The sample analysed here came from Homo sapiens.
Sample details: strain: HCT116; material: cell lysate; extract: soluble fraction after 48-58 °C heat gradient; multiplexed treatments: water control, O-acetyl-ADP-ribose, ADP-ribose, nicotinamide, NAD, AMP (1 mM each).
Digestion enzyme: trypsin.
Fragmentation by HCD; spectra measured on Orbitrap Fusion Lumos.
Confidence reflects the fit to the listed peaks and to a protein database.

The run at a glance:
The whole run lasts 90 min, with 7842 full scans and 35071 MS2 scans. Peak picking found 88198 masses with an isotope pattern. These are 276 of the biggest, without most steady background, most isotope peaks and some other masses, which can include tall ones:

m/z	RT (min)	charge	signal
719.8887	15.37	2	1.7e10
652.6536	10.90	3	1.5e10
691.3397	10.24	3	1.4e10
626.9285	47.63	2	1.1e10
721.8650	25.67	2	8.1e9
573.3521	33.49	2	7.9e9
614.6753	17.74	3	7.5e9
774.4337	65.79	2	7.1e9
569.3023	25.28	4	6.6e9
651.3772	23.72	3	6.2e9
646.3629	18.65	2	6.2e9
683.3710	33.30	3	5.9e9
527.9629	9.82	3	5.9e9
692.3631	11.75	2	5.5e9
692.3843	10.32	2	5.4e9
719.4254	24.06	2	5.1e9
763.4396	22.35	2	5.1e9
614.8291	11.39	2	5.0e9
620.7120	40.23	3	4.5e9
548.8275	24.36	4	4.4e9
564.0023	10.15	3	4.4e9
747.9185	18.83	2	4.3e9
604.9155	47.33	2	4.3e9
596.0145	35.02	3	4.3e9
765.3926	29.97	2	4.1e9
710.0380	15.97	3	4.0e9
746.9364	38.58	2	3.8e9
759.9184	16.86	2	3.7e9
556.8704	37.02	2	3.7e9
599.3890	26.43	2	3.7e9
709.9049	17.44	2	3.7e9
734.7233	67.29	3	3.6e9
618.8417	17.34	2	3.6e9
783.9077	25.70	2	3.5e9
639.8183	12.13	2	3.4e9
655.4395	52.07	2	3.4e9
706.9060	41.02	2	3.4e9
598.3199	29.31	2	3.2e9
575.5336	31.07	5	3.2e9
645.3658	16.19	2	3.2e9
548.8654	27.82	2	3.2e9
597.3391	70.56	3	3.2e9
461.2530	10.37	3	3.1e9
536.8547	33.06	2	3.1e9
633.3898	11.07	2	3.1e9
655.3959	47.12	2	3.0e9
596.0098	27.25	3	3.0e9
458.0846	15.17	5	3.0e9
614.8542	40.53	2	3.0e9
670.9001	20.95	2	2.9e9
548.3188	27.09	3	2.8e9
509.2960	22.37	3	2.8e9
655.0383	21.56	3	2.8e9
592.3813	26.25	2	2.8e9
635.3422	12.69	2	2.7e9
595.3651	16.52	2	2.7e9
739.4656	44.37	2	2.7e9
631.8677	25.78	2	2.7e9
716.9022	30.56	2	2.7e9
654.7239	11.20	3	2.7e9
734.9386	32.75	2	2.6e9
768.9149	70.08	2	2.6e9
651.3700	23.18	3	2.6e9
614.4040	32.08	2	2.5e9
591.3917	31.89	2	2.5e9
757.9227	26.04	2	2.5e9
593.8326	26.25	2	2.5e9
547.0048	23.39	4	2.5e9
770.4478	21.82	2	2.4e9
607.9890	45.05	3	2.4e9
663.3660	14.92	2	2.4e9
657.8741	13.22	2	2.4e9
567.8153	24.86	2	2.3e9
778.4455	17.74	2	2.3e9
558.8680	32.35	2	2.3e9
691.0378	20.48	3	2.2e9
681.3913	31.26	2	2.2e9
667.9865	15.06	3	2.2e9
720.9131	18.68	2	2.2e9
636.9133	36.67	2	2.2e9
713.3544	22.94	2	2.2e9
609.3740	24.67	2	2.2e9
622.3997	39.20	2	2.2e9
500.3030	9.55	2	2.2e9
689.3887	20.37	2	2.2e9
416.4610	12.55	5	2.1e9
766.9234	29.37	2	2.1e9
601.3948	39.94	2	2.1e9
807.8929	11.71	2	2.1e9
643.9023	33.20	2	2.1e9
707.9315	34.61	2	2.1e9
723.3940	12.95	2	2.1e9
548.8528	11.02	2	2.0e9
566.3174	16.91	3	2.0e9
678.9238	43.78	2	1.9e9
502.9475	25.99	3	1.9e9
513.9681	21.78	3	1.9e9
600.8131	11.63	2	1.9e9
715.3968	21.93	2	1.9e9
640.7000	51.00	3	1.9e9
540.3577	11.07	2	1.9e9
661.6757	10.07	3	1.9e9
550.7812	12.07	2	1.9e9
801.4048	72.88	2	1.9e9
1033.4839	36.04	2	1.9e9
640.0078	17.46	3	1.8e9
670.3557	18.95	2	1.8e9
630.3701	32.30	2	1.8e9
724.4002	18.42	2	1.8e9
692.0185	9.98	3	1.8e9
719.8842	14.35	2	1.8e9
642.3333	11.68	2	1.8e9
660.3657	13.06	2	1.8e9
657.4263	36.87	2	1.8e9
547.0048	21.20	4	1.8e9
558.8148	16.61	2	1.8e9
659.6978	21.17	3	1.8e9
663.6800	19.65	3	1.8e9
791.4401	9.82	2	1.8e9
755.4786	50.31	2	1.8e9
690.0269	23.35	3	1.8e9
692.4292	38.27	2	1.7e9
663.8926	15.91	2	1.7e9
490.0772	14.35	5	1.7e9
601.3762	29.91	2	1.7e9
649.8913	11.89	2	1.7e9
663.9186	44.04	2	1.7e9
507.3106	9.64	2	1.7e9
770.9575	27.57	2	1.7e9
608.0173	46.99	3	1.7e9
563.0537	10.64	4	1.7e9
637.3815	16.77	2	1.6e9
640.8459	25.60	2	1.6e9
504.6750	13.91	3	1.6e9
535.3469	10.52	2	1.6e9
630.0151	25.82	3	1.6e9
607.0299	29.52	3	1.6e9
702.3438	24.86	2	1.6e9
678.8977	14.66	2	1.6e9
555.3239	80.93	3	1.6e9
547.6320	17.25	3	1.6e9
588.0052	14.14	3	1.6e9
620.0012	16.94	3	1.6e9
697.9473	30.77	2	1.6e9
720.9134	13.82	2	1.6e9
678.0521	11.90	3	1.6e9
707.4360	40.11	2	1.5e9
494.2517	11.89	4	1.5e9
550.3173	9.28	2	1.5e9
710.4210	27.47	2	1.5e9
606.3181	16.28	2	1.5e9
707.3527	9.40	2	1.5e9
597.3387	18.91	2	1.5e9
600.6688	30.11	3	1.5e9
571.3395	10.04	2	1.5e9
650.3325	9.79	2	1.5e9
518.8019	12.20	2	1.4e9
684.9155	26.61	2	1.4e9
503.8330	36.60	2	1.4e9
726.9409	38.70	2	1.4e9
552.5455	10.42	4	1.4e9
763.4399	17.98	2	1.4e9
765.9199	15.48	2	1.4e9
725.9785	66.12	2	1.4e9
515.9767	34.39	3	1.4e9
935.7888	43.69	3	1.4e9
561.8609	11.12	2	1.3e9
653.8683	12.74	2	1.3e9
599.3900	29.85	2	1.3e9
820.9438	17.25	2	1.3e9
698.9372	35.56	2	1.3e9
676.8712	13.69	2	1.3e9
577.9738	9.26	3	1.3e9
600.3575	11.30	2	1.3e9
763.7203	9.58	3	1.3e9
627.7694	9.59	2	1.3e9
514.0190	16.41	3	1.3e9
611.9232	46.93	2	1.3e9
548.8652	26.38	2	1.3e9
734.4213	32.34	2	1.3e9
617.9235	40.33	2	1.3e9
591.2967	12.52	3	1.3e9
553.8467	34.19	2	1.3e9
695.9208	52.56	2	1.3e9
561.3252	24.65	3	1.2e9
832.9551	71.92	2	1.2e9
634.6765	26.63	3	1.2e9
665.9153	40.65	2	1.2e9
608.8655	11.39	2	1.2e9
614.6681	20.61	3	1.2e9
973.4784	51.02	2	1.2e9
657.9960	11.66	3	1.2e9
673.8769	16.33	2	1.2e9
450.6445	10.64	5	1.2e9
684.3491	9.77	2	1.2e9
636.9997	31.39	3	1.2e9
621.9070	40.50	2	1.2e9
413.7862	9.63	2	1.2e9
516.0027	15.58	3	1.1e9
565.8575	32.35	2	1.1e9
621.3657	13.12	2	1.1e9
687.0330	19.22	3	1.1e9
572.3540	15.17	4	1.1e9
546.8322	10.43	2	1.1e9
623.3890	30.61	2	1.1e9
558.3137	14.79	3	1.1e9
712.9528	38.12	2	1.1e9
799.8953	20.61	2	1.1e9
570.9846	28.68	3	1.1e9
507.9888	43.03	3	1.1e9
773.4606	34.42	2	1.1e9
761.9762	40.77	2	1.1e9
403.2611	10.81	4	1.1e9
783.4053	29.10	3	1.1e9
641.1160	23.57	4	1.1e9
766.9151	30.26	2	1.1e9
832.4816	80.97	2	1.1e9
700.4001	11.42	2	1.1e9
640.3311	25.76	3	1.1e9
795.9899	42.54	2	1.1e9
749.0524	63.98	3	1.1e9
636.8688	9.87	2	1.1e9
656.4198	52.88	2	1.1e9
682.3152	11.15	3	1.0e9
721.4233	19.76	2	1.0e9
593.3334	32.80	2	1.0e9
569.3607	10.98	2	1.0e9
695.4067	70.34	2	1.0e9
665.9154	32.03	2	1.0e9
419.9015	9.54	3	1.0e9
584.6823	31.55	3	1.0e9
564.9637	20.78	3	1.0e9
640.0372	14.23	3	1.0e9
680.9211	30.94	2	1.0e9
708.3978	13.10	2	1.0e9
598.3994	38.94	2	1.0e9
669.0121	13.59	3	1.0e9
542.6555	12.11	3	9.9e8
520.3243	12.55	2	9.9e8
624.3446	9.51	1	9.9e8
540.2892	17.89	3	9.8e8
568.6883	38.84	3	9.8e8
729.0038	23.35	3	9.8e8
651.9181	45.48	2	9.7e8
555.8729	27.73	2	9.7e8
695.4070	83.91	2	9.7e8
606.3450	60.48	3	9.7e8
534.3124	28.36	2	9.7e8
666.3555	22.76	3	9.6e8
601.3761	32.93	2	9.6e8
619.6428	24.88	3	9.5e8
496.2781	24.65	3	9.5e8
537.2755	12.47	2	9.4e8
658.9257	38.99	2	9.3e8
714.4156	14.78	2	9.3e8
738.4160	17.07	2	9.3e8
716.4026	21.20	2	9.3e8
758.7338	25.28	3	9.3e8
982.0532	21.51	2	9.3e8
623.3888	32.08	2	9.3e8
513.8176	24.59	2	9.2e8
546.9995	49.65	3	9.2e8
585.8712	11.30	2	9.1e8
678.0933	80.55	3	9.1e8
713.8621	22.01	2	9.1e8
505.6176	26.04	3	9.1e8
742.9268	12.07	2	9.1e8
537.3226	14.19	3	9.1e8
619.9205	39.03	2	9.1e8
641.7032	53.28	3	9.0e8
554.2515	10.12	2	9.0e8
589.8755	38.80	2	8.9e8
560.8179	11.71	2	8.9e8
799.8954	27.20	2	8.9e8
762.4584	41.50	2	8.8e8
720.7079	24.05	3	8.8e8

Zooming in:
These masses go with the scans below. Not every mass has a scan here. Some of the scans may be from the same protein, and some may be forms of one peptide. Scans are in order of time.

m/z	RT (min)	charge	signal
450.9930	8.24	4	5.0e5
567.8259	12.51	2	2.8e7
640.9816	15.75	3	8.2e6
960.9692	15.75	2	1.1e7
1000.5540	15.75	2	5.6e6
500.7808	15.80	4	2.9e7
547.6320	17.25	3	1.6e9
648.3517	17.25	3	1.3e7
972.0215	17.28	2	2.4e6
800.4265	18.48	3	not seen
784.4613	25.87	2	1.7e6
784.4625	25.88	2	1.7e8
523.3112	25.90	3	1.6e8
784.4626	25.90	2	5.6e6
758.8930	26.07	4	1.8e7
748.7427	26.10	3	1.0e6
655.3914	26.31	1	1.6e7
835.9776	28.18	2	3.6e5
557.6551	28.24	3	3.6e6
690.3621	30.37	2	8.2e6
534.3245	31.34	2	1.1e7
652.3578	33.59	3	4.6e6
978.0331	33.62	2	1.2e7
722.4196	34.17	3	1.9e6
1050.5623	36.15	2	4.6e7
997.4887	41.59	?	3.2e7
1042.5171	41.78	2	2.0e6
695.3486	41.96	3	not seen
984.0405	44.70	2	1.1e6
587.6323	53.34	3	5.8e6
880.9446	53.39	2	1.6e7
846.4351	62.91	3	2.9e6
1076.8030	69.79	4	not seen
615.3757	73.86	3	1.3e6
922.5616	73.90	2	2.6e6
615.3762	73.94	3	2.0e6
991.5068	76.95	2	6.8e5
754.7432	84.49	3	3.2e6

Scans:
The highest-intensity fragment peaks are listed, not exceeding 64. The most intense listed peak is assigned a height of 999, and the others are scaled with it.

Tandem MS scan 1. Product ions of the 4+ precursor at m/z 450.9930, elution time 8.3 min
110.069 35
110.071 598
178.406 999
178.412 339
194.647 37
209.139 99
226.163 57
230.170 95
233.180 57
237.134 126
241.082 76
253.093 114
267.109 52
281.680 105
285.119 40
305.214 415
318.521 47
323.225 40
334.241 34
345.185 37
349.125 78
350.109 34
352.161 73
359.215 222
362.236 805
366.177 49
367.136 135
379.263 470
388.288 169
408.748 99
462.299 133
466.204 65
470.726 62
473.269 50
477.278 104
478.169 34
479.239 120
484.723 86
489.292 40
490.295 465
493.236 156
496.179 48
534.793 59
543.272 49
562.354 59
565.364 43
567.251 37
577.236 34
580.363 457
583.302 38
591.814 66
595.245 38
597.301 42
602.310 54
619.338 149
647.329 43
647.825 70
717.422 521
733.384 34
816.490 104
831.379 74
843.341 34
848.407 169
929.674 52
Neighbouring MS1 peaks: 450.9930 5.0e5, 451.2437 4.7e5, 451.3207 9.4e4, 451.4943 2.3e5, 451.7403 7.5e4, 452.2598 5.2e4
Annotation:
110.071: imm(H)
209.139: internal-HV-CO
226.163: y1 2+
237.134: internal-HV
253.093: internal-DH
267.109: internal-HE
281.680: y2-H2O 2+
305.214: intact tag
318.521: y5 3+
334.241: a1
352.161: internal-DHV
359.215: y3 2+
362.236: b1
366.177: internal-VHE
367.136: internal-NDH
408.748: y4 2+
462.299: a2
466.204: internal-NDHV
473.269: b2-NH3
477.278: y5 2+
484.723: b6-NH3 2+
490.295: b2
493.236: b6 2+
496.179: internal-ENDH
534.793: y6 2+
562.354: y2-H2O
580.363: y2
583.302: y7-NH3 2+
591.814: y7 2+
602.310: b3-NH3
619.338: b3
647.329: y8-H2O 2+
647.825: y8-NH3 2+
717.422: y3
733.384: b4
816.490: y4
831.379: b5-NH3
848.407: b5
Hits:
1. [+304.2071]-GQENDHVHEK[+304.2071] (confidence 99%)
Protein: Peptidyl-prolyl cis-trans isomerase G (PPIG, Q13427)

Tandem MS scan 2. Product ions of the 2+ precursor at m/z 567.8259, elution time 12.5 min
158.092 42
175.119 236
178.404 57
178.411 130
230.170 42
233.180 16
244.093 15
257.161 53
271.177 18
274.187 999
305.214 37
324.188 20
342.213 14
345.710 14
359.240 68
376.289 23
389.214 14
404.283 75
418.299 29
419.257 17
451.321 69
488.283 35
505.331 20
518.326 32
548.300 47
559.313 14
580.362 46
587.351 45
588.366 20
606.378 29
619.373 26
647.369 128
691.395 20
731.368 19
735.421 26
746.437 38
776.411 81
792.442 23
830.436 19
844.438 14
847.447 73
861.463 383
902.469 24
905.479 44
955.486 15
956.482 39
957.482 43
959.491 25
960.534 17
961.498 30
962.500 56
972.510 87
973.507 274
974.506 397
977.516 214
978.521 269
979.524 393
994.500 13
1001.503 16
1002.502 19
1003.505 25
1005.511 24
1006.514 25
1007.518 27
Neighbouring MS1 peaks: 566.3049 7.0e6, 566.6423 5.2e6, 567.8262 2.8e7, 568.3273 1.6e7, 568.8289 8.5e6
Annotation:
158.092: y1-NH3
175.119: y1
244.093: internal-NE
257.161: y2-NH3
274.187: y2
305.214: intact tag
376.289: a1
389.214: y3
404.283: b1
488.283: y4
518.326: b2
559.313: parent-NH3 2+
619.373: a3
647.369: b3
731.368: y6
746.437: b4
844.438: b5-NH3
861.463: b5
960.534: b6
Hits:
1. [+304.2071]-VNEVDVR (confidence 95%)
Protein: Disks large homolog 1 (DLG1, Q12959) (or a close relative)

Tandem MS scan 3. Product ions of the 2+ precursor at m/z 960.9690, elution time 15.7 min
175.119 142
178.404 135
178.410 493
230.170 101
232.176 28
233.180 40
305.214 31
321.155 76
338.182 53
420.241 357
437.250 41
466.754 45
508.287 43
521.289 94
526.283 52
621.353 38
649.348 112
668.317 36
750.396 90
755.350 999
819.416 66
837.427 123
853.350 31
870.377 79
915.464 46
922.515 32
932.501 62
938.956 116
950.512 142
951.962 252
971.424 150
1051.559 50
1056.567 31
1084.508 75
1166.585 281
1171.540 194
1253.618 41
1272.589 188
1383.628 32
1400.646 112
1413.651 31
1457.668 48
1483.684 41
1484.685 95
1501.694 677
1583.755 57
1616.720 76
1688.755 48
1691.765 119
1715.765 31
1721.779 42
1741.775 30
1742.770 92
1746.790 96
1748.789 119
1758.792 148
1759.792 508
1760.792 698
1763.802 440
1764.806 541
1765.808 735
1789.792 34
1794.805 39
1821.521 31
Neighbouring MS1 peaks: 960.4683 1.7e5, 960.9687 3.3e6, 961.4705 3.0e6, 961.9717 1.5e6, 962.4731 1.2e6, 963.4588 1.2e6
Annotation:
175.119: y1
305.214: intact tag
321.155: y2-NH3
338.182: y2
420.241: b1
437.250: y3
508.287: y4
521.289: b2
621.353: a3
649.348: b3
668.317: y5
750.396: b4
755.350: y6
819.416: b5-H2O
837.427: b5
853.350: y7-NH3
870.377: y7
922.515: a6
932.501: b6-H2O
950.512: b6
951.962: parent-H2O 2+
971.424: y8
1051.559: b7
1084.508: y9
1166.585: b8
1171.540: y10
1253.618: b9
1272.589: y11
1383.628: y12-NH3
1400.646: y12
1413.651: b10
1483.684: y13-H2O
1484.685: b11
1501.694: y13
1583.755: b12
Hits:
1. [+304.2071]-DTQTSITDSC[+57.0215]AVYR (confidence 99%)
Protein: Signal recognition particle receptor subunit beta (SRPRB, Q9Y5M8)

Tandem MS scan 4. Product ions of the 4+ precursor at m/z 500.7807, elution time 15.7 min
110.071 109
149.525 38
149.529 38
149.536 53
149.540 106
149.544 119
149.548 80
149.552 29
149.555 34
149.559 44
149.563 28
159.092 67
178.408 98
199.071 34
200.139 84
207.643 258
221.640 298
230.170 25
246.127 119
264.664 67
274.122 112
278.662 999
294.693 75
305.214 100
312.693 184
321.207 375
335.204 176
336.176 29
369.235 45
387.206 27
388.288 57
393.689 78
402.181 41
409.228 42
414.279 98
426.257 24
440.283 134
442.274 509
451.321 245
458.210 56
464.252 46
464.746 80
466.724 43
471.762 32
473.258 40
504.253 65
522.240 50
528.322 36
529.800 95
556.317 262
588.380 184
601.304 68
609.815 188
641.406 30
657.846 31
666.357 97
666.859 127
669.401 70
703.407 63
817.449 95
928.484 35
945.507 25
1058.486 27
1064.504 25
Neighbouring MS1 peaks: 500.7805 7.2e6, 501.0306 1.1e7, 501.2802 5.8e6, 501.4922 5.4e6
Annotation:
110.071: imm(H)
221.640: b1 2+
246.127: internal-IC[+57.0215]-CO
274.122: internal-IC[+57.0215]
278.662: b2 2+
294.693: y2 2+
305.214: intact tag
335.204: b3 2+
387.206: internal-IIC[+57.0215]
402.181: internal-C[+57.0215]LQ
409.228: y4 2+
414.279: a1
442.274: b1
451.321: y1
464.252: y5-H2O 2+
464.746: y5-NH3 2+
471.762: b5 2+
473.258: y5 2+
528.322: a2
529.800: y6 2+
556.317: b2
588.380: y2
601.304: y7-NH3 2+
609.815: y7 2+
641.406: a3
657.846: y8-NH3 2+
666.357: y8 2+
666.859: y8 2+ M+1
669.401: b3
703.407: y3
817.449: y4
928.484: y5-NH3
945.507: y5
Hits:
1. [+304.2071]-HNIIC[+57.0215]LQNDHK[+304.2071] (confidence 99%)
Protein: 26S proteasome non-ATPase regulatory subunit 9 (PSMD9, O00233)

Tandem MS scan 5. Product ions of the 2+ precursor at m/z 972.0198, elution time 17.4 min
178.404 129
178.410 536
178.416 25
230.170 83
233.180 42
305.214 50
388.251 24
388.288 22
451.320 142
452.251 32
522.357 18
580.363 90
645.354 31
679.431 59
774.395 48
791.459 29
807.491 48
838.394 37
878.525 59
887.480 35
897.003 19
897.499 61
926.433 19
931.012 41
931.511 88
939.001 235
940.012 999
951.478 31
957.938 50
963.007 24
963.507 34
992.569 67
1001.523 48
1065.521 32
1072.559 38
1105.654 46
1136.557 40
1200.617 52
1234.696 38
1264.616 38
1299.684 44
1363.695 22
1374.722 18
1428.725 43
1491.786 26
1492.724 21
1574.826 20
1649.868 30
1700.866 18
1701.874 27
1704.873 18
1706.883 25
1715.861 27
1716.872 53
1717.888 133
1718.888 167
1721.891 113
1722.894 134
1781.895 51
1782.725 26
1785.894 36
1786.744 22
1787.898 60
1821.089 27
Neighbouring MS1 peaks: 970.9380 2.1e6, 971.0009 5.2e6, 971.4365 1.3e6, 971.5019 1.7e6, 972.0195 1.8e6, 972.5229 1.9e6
Annotation:
305.214: intact tag
451.320: y1
452.251: b1
580.363: y2
645.354: b3-CH4SO
679.431: y3
774.395: b4-CH4SO
807.491: y4
838.394: b4
878.525: y5
887.480: b5-CH4SO
951.478: b5
963.507: parent-NH3 2+
992.569: y6
1001.523: b6-CH4SO
1065.521: b6
1072.559: b7-CH4SO
1105.654: y7
1136.557: b7
1200.617: b8-CH4SO
1234.696: y8
1264.616: b8
1299.684: b9-CH4SO
1363.695: b9
1428.725: b10-CH4SO
1491.786: y10
1492.724: b10
Hits:
1. [+304.2071]-M[+15.9949]QEELNAQVEK[+304.2071] (confidence 99%)
Protein: Selenoprotein S (SELENOS, Q9BQE4)

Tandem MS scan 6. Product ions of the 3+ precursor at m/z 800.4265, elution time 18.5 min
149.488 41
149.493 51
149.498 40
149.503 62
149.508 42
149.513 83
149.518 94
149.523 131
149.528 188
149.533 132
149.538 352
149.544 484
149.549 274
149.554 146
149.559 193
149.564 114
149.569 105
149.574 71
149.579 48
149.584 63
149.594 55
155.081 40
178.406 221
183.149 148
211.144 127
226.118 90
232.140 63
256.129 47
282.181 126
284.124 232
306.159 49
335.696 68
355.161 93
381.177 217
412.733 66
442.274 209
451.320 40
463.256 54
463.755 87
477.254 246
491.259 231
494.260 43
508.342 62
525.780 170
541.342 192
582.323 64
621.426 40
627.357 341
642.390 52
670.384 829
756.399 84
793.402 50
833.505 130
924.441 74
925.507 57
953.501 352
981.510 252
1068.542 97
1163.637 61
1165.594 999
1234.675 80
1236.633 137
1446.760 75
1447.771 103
Annotation:
155.081: internal-PG
183.149: internal-PL-CO
211.144: internal-PL
226.118: internal-PQ
232.140: y2
256.129: internal-APS
282.181: internal-PLA
284.124: internal-EPG
335.696: b3 2+
355.161: internal-PQE
381.177: internal-PGEP
412.733: b5 2+
442.274: b1
477.254: b6 2+
491.259: y9 2+
494.260: internal-PGEPL
525.780: b7 2+
541.342: b2
582.323: b8 2+
627.357: y6
642.390: a3
670.384: b3
756.399: y7
925.507: a6
953.501: b6
981.510: y9
1068.542: y10
1163.637: b8
1165.594: y11
1234.675: b9
1236.633: y12
1446.760: y14
1447.771: y14 M+1
Hits:
1. [+304.2071]-HVEPGEPLAPSPQEPQAVGR (confidence 99%)
Protein: Cell growth regulator with EF hand domain protein 1 (CGREF1, Q99674)

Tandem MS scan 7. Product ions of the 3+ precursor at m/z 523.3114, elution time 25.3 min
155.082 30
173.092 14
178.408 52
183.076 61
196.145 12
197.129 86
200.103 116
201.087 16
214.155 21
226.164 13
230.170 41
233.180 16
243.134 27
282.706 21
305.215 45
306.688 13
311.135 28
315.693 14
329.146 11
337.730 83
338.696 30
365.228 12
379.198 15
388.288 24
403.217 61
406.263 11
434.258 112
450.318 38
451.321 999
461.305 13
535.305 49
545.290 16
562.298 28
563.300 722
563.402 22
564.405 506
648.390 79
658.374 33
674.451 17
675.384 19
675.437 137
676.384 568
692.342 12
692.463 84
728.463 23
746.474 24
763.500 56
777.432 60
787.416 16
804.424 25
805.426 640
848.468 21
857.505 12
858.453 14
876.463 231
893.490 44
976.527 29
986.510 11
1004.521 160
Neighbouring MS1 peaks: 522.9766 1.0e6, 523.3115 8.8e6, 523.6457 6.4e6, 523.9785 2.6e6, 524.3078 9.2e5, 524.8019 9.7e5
Annotation:
173.092: internal-EA-CO
183.076: internal-EA-H2O
200.103: internal-AQ
201.087: internal-EA
226.164: y1 2+
243.134: internal-EI
282.706: y2 2+
305.215: intact tag
311.135: internal-EAQ-H2O
329.146: internal-EAQ
406.263: a1
434.258: b1
451.321: y1
535.305: a2
545.290: b2-H2O
563.300: b2
564.405: y2
648.390: a3
658.374: b3-H2O
674.451: y3-H2O
675.437: y3-NH3
676.384: b3
692.463: y3
746.474: y4-NH3
763.500: y4
777.432: a4
787.416: b4-H2O
805.426: b4
848.468: a5
858.453: b5-H2O
876.463: b5
976.527: a6
986.510: b6-H2O
1004.521: b6
Hits:
1. [+304.2071]-EEIEAQIK[+304.2071] (confidence 85%)
2. [+304.2071]-EELEAQLK[+304.2071] (confidence 15%)
The sequence fits with Ile and with Leu.
Protein: 26S proteasome non-ATPase regulatory subunit 9 (PSMD9, O00233) (or a close relative)

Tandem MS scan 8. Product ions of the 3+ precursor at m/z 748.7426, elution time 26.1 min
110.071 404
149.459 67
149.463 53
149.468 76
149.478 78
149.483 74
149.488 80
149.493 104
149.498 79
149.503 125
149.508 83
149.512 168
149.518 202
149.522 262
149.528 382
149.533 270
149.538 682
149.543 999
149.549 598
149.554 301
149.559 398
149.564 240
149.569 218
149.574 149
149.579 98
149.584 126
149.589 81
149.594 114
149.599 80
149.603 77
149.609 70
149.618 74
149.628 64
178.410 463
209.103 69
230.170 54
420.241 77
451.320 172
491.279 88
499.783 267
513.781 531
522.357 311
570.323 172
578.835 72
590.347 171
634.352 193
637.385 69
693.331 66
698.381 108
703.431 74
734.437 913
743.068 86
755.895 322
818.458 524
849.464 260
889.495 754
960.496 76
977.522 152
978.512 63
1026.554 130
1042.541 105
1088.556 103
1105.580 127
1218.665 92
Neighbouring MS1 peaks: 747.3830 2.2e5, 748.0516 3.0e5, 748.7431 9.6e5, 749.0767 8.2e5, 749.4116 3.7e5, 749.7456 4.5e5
Annotation:
110.071: imm(H)
209.103: internal-AH
420.241: b1
451.320: y1
491.279: b2
513.781: b7 2+
522.357: y2
570.323: b8 2+
590.347: b3
634.352: b9 2+
637.385: y3
698.381: b10 2+
703.431: b4
734.437: y4
743.068: parent-NH3 3+
755.895: b11 2+
818.458: b5
849.464: y5
889.495: b6
960.496: y6-NH3
977.522: y6
1026.554: b7
1088.556: y7-NH3
1105.580: y7
1218.665: y8
Hits:
1. [+304.2071]-DAVLDAHLQQDPDAK[+304.2071] (confidence 99%)
Protein: S-adenosylmethionine synthase isoform type-2 (MAT2A, P31153)

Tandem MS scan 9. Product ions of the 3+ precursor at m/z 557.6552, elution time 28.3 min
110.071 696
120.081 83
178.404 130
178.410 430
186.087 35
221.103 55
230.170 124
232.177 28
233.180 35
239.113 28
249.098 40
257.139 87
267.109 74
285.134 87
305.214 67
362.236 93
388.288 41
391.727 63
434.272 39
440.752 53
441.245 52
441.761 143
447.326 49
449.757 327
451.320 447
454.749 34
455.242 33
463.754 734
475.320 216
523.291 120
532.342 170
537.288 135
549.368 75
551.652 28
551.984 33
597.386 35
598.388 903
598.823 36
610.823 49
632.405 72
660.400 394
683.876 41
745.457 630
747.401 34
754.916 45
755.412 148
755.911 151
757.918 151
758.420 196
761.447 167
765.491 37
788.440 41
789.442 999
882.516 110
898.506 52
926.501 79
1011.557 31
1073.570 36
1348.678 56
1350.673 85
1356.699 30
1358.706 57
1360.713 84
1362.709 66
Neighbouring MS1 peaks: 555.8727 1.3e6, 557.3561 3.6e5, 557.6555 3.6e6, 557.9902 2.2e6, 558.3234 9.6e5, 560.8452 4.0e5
Annotation:
110.071: imm(H)
120.081: imm(F)
186.087: internal-GQ
239.113: internal-EH-CO
249.098: internal-EH-H2O
257.139: internal-HF-CO
267.109: internal-EH
285.134: internal-HF
305.214: intact tag
362.236: b1
441.761: y4 2+
447.326: a2
451.320: y1
454.749: b6-H2O 2+
455.242: b6-NH3 2+
463.754: b6 2+
475.320: b2
532.342: b3
537.288: b7 2+
551.652: parent-H2O 3+
551.984: parent-NH3 3+
598.388: y2
598.823: y7 2+
610.823: b8 2+
632.405: a4
660.400: b4
745.457: y3
761.447: a5
789.442: b5
882.516: y4
898.506: a6
926.501: b6
1011.557: y5
1073.570: b7
Hits:
1. [+304.2071]-GIGQEHFFK[+304.2071] (confidence 99%)
Protein: A-kinase anchor protein 8 (AKAP8, O43823)

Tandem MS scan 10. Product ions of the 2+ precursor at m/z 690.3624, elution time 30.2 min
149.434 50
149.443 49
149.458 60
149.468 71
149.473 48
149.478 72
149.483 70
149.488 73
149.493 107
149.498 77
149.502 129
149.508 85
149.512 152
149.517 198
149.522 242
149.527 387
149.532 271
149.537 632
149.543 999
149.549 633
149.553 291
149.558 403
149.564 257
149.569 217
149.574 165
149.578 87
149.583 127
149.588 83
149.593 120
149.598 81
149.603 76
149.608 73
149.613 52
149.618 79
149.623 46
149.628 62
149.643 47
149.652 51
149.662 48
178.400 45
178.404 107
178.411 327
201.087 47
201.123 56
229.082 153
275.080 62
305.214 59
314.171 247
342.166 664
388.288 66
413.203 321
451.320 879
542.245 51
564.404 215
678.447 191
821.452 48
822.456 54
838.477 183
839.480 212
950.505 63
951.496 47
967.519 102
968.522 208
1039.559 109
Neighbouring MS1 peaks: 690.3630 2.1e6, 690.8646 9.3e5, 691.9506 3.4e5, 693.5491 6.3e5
Annotation:
201.087: a2
229.082: b2
305.214: intact tag
314.171: a3
342.166: b3
413.203: b4
451.320: y1
542.245: b5
564.404: y2
678.447: y3
821.452: y4-NH3
838.477: y4
967.519: y5
Hits:
1. [+42.0106]-ADLAEC[+57.0215]NIK[+304.2071] (confidence 99%)
Protein: Kinesin-1 heavy chain (KIF5B, P33176)

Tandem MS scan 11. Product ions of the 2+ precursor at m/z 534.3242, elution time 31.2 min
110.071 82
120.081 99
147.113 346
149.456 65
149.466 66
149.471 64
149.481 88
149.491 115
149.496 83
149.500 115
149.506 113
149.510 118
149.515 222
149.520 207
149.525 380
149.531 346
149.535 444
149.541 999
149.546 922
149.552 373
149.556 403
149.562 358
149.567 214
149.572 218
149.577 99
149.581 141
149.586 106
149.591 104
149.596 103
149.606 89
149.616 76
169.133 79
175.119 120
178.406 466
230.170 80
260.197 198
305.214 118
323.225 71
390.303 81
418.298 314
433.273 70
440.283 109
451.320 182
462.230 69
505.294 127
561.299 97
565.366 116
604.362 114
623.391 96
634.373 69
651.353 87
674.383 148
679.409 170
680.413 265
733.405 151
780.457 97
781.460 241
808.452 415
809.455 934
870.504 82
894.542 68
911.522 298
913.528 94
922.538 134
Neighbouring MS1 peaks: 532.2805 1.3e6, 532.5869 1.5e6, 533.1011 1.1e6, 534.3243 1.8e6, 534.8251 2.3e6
Annotation: -
Hits: unknown

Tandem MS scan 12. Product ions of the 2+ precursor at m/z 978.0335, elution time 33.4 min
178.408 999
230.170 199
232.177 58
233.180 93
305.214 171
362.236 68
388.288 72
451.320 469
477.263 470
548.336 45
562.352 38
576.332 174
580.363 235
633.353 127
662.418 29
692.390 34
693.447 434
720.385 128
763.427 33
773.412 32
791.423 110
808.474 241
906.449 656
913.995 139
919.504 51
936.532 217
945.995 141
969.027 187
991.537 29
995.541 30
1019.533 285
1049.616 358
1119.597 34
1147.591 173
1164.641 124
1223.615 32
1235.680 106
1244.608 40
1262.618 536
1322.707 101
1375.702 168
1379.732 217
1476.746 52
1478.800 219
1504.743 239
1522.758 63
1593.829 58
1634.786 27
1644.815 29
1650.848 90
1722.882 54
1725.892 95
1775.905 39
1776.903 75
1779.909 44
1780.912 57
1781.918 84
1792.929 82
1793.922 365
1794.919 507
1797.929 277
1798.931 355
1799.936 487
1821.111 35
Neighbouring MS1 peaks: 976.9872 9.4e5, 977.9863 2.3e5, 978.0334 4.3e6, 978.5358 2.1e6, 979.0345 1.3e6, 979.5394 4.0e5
Annotation:
305.214: intact tag
362.236: b1
451.320: y1
477.263: b2
548.336: a3
562.352: y2-H2O
576.332: b3
580.363: y2
633.353: b4
692.390: a5
693.447: y3
720.385: b5
763.427: a6
773.412: b6-H2O
791.423: b6
808.474: y4
906.449: b7
919.504: y5-NH3
936.532: y5
969.027: parent-H2O 2+
991.537: a8
1019.533: b8
1049.616: y6
1119.597: a9
1147.591: b9
1164.641: y7
1235.680: y8
1244.608: b10-H2O
1262.618: b10
1322.707: y9
1375.702: b11
1379.732: y10
1476.746: a12
1478.800: y11
1504.743: b12
1593.829: y12
Hits:
1. [+304.2071]-GDVGSADIQDLEK[+304.2071] (confidence 99%)
Protein: Signal recognition particle receptor subunit beta (SRPRB, Q9Y5M8)

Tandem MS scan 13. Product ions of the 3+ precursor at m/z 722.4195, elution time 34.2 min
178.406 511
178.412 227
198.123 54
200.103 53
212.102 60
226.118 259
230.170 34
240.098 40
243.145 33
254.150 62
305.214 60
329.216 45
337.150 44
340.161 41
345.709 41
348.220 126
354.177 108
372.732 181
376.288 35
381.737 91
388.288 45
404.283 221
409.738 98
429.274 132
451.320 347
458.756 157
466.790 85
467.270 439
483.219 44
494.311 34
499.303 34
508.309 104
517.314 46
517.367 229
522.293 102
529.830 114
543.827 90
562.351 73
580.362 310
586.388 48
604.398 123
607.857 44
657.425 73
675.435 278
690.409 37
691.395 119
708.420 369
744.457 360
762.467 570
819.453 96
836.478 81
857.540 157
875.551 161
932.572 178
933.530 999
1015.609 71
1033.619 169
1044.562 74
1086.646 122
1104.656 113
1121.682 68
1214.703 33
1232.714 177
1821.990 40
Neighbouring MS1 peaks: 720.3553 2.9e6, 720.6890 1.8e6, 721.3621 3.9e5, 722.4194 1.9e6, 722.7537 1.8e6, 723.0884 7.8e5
Annotation:
198.123: internal-QP-CO
200.103: internal-AQ
226.118: internal-QP
305.214: intact tag
345.709: y3-H2O 2+
354.177: internal-QPQ
376.288: a1
404.283: b1
409.738: y4-H2O 2+
451.320: y1
458.756: y5-NH3 2+
467.270: y5 2+
483.219: internal-PQQE
517.367: b2
522.293: y6-H2O 2+
562.351: y2-H2O
580.362: y2
586.388: b3-H2O
604.398: b3
657.425: b4-H2O
675.435: b4
690.409: y3-H2O
691.395: y3-NH3
708.420: y3
744.457: b5-H2O
762.467: b5
819.453: y4-NH3
836.478: y4
857.540: b6-H2O
875.551: b6
932.572: b7
933.530: y5
1015.609: b8-H2O
1033.619: b8
1044.562: y6-NH3
1086.646: b9-H2O
1104.656: b9
1214.703: b10-H2O
1232.714: b10
Hits:
1. [+304.2071]-VISASLGTAQPQQEK[+304.2071] (confidence 99%)
Protein: BRD4-interacting chromatin-remodeling complex-associated protein-like (BICRAL, Q6AI39)

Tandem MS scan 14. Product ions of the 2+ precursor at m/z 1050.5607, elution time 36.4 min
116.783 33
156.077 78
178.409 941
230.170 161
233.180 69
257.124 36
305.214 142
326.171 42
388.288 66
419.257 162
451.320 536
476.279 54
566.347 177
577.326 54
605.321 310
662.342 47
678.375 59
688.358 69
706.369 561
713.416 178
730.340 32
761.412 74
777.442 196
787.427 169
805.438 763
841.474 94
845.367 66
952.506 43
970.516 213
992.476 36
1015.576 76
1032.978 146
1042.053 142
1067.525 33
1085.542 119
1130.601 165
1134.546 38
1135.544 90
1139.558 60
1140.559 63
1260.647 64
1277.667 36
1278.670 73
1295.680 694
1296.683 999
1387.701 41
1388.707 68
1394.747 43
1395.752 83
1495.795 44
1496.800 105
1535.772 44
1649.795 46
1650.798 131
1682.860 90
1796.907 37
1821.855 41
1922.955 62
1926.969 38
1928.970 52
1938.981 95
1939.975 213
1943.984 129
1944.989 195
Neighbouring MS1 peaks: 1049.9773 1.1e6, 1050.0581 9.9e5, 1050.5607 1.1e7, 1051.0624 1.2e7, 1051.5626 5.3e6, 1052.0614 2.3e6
Annotation:
305.214: intact tag
326.171: internal-PID
419.257: b1
451.320: y1
476.279: b2
566.347: y2
577.326: a3
605.321: b3
678.375: a4
688.358: b4-H2O
706.369: b4
713.416: y3
730.340: internal-PIDEQF
777.442: a5
787.427: b5-H2O
805.438: b5
841.474: y4
952.506: y5-H2O
970.516: y5
1015.576: b7
1042.053: parent-NH3 2+
1067.525: y6-H2O
1085.542: y6
1130.601: b8
1277.667: y8-H2O
1295.680: y8
1296.683: y8 M+1
1387.701: b10
1388.707: b10 M+1
1394.747: y9
1495.795: y10
1649.795: b12
Hits:
1. [+304.2071]-NGETVPIDEQFDK[+304.2071] (confidence 99%)
Protein: Kinesin-1 heavy chain (KIF5B, P33176)

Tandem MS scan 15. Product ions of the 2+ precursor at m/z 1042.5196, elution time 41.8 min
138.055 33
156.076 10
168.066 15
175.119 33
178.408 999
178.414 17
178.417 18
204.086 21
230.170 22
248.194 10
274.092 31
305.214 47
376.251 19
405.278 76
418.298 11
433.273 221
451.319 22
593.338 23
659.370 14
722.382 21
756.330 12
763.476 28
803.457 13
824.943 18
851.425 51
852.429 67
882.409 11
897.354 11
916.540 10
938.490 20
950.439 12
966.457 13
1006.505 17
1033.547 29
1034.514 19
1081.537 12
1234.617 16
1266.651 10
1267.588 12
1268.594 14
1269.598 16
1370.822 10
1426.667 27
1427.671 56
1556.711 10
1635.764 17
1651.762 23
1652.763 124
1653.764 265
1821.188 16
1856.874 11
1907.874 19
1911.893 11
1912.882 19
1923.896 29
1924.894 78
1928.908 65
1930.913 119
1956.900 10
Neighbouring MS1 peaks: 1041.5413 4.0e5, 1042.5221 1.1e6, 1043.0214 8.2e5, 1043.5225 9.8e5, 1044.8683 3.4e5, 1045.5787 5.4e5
Annotation:
175.119: y1
305.214: intact tag
405.278: a1
433.273: b1
593.338: y5
659.370: b3
722.382: y6
851.425: y7
966.457: y8
1267.588: y11
1268.594: y11 M+1
1269.598: y11 M+2
1651.762: y15
Hits:
1. [+304.2071]-QPEGTGMIDEEFTVAR (confidence 99%)
Protein: Kinesin-1 heavy chain (KIF5B, P33176)

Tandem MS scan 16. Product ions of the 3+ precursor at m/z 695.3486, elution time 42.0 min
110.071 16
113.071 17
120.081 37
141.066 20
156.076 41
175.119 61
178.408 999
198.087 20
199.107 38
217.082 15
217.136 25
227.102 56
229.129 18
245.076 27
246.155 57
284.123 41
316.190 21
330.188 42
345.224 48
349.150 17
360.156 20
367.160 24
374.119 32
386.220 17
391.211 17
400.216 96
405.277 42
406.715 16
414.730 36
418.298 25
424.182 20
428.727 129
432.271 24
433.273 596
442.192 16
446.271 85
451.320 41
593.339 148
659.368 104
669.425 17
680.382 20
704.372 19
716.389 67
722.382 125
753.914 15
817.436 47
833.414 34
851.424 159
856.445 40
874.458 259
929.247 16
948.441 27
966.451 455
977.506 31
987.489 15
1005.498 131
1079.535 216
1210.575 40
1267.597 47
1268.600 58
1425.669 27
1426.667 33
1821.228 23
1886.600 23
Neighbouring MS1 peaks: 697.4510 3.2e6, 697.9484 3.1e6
Same neutral mass as scan 15, at another charge and at about the same time. Shared peaks include that scan's b1, b3, y1, y5, y6, y7, y8 and y11.
Annotation:
120.081: imm(F)
175.119: y1
199.107: internal-PE-CO
217.082: internal-DE-CO
227.102: internal-PE
229.129: y2-NH3
245.076: internal-DE
246.155: y2
284.123: internal-PEG
345.224: y3
360.156: internal-MID
374.119: internal-DEE
405.277: a1
433.273: b1
442.192: internal-PEGTG
446.271: y4
593.339: y5
659.368: b3
704.372: y6-H2O
716.389: b4
722.382: y6
817.436: b5
833.414: y7-H2O
851.424: y7
856.445: b6-H2O
874.458: b6
948.441: y8-H2O
966.451: y8
977.506: a7
987.489: b7-H2O
1005.498: b7
1079.535: y9
1210.575: y10
1267.597: y11
1268.600: y11 M+1
1425.669: y13
1426.667: y13 M+1
Hits:
1. [+304.2071]-QPEGTGMIDEEFTVAR (confidence 99%)
Protein: Kinesin-1 heavy chain (KIF5B, P33176)

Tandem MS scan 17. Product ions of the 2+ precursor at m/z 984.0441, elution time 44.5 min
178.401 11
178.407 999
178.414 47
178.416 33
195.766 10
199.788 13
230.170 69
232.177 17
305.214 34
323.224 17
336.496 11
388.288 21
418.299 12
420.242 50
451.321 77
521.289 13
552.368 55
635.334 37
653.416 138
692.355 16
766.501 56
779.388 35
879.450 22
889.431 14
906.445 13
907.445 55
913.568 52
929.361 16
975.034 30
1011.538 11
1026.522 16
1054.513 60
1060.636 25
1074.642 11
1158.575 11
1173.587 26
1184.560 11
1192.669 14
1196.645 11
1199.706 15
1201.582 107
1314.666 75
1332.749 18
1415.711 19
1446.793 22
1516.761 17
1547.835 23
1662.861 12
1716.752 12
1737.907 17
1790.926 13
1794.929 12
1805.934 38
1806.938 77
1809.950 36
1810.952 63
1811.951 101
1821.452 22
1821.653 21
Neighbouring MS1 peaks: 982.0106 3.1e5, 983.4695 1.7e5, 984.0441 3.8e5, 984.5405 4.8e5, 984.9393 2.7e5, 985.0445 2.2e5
Annotation:
305.214: intact tag
420.242: b1
451.321: y1
521.289: b2
552.368: y2
635.334: b3
653.416: y3
692.355: b4
766.501: y4
779.388: b5
879.450: a6
889.431: b6-H2O
907.445: b6
913.568: y5
975.034: parent-H2O 2+
1026.522: a7
1054.513: b7
1060.636: y6
1173.587: a8
1184.560: b8-NH3
1201.582: b8
1314.666: b9
1332.749: y9
1415.711: b10
1446.793: y10
1516.761: b11
1547.835: y11
Hits:
1. [+304.2071]-DTNGSQFFITTK[+304.2071] (confidence 99%)
Protein: Peptidyl-prolyl cis-trans isomerase G (PPIG, Q13427)

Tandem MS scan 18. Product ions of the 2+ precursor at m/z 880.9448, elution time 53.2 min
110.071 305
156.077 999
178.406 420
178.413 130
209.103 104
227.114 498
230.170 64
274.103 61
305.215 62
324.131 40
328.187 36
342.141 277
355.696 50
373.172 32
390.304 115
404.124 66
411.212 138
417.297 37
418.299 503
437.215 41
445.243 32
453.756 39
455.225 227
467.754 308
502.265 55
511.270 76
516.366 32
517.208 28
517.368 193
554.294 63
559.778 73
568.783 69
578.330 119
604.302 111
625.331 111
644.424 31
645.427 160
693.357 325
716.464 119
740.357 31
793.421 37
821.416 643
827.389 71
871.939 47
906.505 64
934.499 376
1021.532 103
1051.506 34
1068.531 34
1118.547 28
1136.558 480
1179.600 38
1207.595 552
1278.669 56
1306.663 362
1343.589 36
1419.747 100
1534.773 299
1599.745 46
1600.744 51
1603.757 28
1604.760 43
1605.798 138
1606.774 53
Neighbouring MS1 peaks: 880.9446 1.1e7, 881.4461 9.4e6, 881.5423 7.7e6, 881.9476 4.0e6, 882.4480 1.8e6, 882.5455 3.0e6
Annotation:
110.071: imm(H)
156.077: y1
209.103: y2-H2O
227.114: y2
274.103: internal-SDA
305.215: intact tag
324.131: y3-H2O
328.187: internal-VLD
342.141: y3
373.172: internal-SDAV
390.304: a1
404.124: internal-C[+57.0215]DQ
418.299: b1
437.215: y4-H2O
455.225: y4
517.208: internal-C[+57.0215]DQI
554.294: y5
578.330: b2
625.331: y6
693.357: b3
740.357: y7
793.421: a4
821.416: b4
827.389: y8
871.939: parent-H2O 2+
906.505: a5
934.499: b5
1021.532: b6
1051.506: y10-NH3
1068.531: y10
1118.547: b7-H2O
1136.558: b7
1179.600: a8
1207.595: b8
1278.669: a9
1306.663: b9
1343.589: y12
1419.747: b10
1534.773: b11
1605.798: b12
Hits:
1. [+304.2071]-IC[+57.0215]DQISDAVLDAH (confidence 99%)
Protein: S-adenosylmethionine synthase isoform type-2 (MAT2A, P31153) (or a close relative)

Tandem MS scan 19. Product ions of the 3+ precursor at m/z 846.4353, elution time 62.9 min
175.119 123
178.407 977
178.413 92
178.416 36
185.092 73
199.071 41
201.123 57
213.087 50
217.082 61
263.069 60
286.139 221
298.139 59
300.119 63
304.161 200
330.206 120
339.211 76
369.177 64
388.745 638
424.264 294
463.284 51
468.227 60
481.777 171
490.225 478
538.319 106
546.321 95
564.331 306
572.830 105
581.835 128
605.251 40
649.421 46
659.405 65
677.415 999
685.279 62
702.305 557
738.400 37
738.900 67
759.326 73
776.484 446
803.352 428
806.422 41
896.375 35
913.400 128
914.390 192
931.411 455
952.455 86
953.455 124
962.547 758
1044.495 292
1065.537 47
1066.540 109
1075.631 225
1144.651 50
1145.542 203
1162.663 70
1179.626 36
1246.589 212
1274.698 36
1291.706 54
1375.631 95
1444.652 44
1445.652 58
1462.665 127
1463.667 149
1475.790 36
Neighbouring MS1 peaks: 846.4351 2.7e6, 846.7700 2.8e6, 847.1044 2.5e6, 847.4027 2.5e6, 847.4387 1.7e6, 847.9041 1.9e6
Annotation:
175.119: y1
185.092: internal-PD-CO
199.071: internal-SE-H2O
201.123: internal-LS
213.087: internal-PD
217.082: internal-SE
286.139: internal-VAD
304.161: y2
463.284: b2
490.225: y4
546.321: b3-H2O
564.331: b3
605.251: y5
649.421: a4
659.405: b4-H2O
677.415: b4
685.279: y6-NH3
702.305: y6
776.484: b5
803.352: y7
913.400: y8-H2O
914.390: y8-NH3
931.411: y8
962.547: b7
1044.495: y9
1075.631: b8
1144.651: b9-H2O
1145.542: y10
1162.663: b9
1246.589: y11
1291.706: b10
1375.631: y12
1444.652: y13-H2O
1445.652: y13-H2O M+1
1462.665: y13
1463.667: y13 M+1
1475.790: b12-H2O
Hits:
1. [+304.2071]-SATIVADLSETTIQTPDGEER (confidence 99%)
Protein: Aladin (AAAS, Q9NRG9)

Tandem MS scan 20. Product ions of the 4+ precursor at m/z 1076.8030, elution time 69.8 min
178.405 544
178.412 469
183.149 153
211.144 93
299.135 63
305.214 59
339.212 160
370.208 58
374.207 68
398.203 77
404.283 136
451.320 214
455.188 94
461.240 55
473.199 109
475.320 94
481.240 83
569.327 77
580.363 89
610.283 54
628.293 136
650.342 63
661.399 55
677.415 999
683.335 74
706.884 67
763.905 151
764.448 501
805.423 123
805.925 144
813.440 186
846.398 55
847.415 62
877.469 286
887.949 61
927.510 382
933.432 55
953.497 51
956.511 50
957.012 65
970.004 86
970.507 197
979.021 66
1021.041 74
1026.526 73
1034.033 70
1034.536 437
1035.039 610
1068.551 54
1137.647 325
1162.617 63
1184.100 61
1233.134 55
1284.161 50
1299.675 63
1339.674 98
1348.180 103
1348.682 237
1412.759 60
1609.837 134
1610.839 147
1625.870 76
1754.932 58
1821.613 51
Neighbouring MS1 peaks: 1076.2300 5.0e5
Annotation: -
Hits: no peptide assigned

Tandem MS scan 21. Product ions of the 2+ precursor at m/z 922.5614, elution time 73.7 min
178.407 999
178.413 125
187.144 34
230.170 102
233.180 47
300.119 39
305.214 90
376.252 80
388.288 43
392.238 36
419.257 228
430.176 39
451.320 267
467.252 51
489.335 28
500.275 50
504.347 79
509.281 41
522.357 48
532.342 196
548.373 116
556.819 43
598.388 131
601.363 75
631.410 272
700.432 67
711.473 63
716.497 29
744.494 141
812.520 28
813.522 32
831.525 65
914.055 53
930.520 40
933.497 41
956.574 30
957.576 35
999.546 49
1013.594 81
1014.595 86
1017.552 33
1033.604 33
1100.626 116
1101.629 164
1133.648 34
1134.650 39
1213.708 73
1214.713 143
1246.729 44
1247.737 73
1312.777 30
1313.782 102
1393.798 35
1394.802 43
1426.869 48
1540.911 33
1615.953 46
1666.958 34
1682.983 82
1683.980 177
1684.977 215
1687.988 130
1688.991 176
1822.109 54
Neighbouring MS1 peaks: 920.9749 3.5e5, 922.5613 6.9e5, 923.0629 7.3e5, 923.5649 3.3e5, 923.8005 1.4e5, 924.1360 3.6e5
Annotation:
305.214: intact tag
419.257: b1
451.320: y1
504.347: a2
532.342: b2
598.388: y2
631.410: b3
711.473: y3
716.497: a4
744.494: b4
812.520: y4
813.522: b5-H2O
831.525: b5
914.055: parent-NH3 2+
956.574: y6
957.576: y6 M+1
1013.594: y7
1014.595: b8-H2O
1100.626: y8
1133.648: b9
1134.650: b9 M+1
1213.708: y9
1246.729: b10
1312.777: y10
1393.798: b11
1394.802: b11 M+1
Hits:
1. [+304.2071]-NIVLSGGSTLFK[+304.2071] (confidence 99%)
Protein: Alpha-centractin (ACTR1A, P61163) (or a close relative)

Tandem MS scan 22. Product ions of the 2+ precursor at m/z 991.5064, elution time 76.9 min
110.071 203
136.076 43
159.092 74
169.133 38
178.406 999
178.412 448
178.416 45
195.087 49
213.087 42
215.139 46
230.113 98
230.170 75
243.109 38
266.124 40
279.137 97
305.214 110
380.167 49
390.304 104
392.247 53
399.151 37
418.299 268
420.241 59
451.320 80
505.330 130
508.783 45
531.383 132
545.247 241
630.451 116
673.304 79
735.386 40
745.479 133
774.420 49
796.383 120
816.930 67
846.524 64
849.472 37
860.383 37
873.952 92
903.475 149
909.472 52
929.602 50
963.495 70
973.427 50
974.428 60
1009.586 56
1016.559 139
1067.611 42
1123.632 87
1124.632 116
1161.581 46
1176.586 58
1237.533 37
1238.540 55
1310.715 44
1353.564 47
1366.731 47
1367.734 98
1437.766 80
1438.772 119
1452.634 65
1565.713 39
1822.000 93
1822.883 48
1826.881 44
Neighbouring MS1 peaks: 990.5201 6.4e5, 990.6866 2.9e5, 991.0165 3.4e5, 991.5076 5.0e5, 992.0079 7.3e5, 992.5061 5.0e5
Annotation:
110.071: imm(H)
136.076: imm(Y)
159.092: imm(W)
243.109: internal-GGGA
266.124: internal-GAH
305.214: intact tag
390.304: a1
418.299: b1
531.383: b2
545.247: y6
630.451: b3
673.304: y8
745.479: b4
846.524: b5
973.427: y11
974.428: y11 M+1
1009.586: b6
1123.632: b8
1124.632: b8 M+1
1237.533: y13
1238.540: y13 M+1
1366.731: b10
1437.766: b11
1438.772: b11 M+1
Hits:
1. [+304.2071]-IIVDTYGGWGAHGGGAF (confidence 99%)
Protein: S-adenosylmethionine synthase isoform type-2 (MAT2A, P31153) (or a close relative)

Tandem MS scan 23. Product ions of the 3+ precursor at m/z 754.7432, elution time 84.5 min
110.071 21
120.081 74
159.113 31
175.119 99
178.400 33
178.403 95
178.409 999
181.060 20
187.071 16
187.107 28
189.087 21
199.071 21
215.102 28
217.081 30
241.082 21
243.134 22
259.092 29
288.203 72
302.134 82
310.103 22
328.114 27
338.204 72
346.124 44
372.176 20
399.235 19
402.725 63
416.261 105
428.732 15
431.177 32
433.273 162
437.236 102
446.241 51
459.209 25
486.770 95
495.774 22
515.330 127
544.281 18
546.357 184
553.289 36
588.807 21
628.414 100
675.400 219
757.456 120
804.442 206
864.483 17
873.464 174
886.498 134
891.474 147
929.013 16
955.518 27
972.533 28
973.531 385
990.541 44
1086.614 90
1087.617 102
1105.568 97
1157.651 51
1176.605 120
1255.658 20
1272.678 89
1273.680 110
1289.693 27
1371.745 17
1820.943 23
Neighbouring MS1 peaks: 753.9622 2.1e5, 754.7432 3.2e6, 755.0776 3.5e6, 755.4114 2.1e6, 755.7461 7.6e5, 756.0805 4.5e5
Annotation:
159.113: internal-SV-CO
175.119: y1
187.071: internal-DA
187.107: internal-SV
189.087: internal-ES-CO
199.071: internal-ES-H2O
215.102: internal-VD
217.081: internal-ES
241.082: internal-EE-H2O
243.134: internal-LE
259.092: internal-EE
288.203: y2
302.134: internal-SVD
328.114: internal-EES-H2O
346.124: internal-EES
372.176: internal-LEE
399.235: y3-NH3
416.261: y3
431.177: internal-ESVD
433.273: b1
459.209: internal-LEES
515.330: y4
546.357: b2
628.414: y5
675.400: b3
757.456: y6
804.442: b4
873.464: b5-H2O
886.498: y7
891.474: b5
955.518: y8-H2O
972.533: b6-H2O
973.531: y8
990.541: b6
1086.614: y9
1087.617: y9 M+1
1105.568: b7
1157.651: y10
1176.605: b8
1255.658: y11-NH3
1272.678: y11
1273.680: y11 M+1
1289.693: b9
1371.745: y12
Hits:
1. [+304.2071]-QLEESVDALSEELVQLR (confidence 99%)
Protein: Kinesin-1 heavy chain (KIF5B, P33176)

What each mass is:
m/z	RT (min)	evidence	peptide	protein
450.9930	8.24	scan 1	[+304.2071]-GQENDHVHEK[+304.2071]	PPIG
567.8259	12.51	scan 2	[+304.2071]-VNEVDVR	DLG1 (or a close relative)
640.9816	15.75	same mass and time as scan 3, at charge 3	[+304.2071]-DTQTSITDSC[+57.0215]AVYR	SRPRB
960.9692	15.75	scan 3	[+304.2071]-DTQTSITDSC[+57.0215]AVYR	SRPRB
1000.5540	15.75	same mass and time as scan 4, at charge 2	[+304.2071]-HNIIC[+57.0215]LQNDHK[+304.2071]	PSMD9
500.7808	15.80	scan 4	[+304.2071]-HNIIC[+57.0215]LQNDHK[+304.2071]	PSMD9
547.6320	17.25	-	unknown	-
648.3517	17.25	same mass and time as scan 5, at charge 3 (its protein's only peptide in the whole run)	[+304.2071]-M[+15.9949]QEELNAQVEK[+304.2071]	SELENOS (rests on one peptide)
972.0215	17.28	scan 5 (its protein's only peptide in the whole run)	[+304.2071]-M[+15.9949]QEELNAQVEK[+304.2071]	SELENOS (rests on one peptide)
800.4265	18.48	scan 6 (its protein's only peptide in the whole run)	[+304.2071]-HVEPGEPLAPSPQEPQAVGR	CGREF1 (rests on one peptide)
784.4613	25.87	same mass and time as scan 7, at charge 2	[+304.2071]-EEIEAQIK[+304.2071]	PSMD9 (or a close relative)
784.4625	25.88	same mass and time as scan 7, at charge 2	[+304.2071]-EEIEAQIK[+304.2071]	PSMD9 (or a close relative)
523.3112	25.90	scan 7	[+304.2071]-EEIEAQIK[+304.2071]	PSMD9 (or a close relative)
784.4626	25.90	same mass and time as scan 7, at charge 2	[+304.2071]-EEIEAQIK[+304.2071]	PSMD9 (or a close relative)
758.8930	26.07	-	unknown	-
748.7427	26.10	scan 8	[+304.2071]-DAVLDAHLQQDPDAK[+304.2071]	MAT2A
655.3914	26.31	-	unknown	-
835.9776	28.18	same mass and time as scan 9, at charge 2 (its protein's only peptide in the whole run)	[+304.2071]-GIGQEHFFK[+304.2071]	AKAP8 (rests on one peptide)
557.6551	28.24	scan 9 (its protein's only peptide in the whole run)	[+304.2071]-GIGQEHFFK[+304.2071]	AKAP8 (rests on one peptide)
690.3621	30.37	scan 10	[+42.0106]-ADLAEC[+57.0215]NIK[+304.2071]	KIF5B
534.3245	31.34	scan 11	unknown	-
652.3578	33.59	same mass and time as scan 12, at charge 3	[+304.2071]-GDVGSADIQDLEK[+304.2071]	SRPRB
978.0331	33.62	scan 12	[+304.2071]-GDVGSADIQDLEK[+304.2071]	SRPRB
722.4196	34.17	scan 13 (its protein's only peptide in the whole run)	[+304.2071]-VISASLGTAQPQQEK[+304.2071]	BICRAL (rests on one peptide)
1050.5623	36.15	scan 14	[+304.2071]-NGETVPIDEQFDK[+304.2071]	KIF5B
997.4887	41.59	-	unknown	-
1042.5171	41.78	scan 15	[+304.2071]-QPEGTGMIDEEFTVAR	KIF5B
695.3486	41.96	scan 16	[+304.2071]-QPEGTGMIDEEFTVAR	KIF5B
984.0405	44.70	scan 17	[+304.2071]-DTNGSQFFITTK[+304.2071]	PPIG
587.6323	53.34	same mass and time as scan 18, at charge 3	[+304.2071]-IC[+57.0215]DQISDAVLDAH	MAT2A (or a close relative)
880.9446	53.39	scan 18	[+304.2071]-IC[+57.0215]DQISDAVLDAH	MAT2A (or a close relative)
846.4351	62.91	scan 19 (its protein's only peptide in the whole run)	[+304.2071]-SATIVADLSETTIQTPDGEER	AAAS (rests on one peptide)
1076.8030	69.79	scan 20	unknown	-
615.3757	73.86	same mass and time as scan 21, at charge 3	[+304.2071]-NIVLSGGSTLFK[+304.2071]	ACTR1A (or a close relative)
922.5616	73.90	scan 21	[+304.2071]-NIVLSGGSTLFK[+304.2071]	ACTR1A (or a close relative)
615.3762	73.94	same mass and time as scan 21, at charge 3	[+304.2071]-NIVLSGGSTLFK[+304.2071]	ACTR1A (or a close relative)
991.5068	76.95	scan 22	[+304.2071]-IIVDTYGGWGAHGGGAF	MAT2A (or a close relative)
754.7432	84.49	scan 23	[+304.2071]-QLEESVDALSEELVQLR	KIF5B

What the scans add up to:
- Scans 1 and 17: 2 peptides of Peptidyl-prolyl cis-trans isomerase G (PPIG, Q13427). These scans cover residues 118-129 and 727-736 of its 754 residues.
- Scans 3 and 12: 2 peptides of Signal recognition particle receptor subunit beta (SRPRB, Q9Y5M8). These scans cover residues 91-104 and 253-265 of its 271 residues.
- Scans 4 and 7: 2 peptides of 26S proteasome non-ATPase regulatory subunit 9 (PSMD9, O00233). These scans cover residues 31-38 and 77-87 of its 223 residues. 1 of the peptides could also come from a close relative.
- Scans 8, 18 and 22: 3 peptides of S-adenosylmethionine synthase isoform type-2 (MAT2A, P31153). These scans cover residues 33-53 and 266-282 of its 395 residues. 2 of the peptides could also come from a close relative.
- Scans 10, 14, 15, 16 and 23: 4 peptides of Kinesin-1 heavy chain (KIF5B, P33176). These scans cover residues 2-10, 370-382, 576-591 and 659-675 of its 963 residues.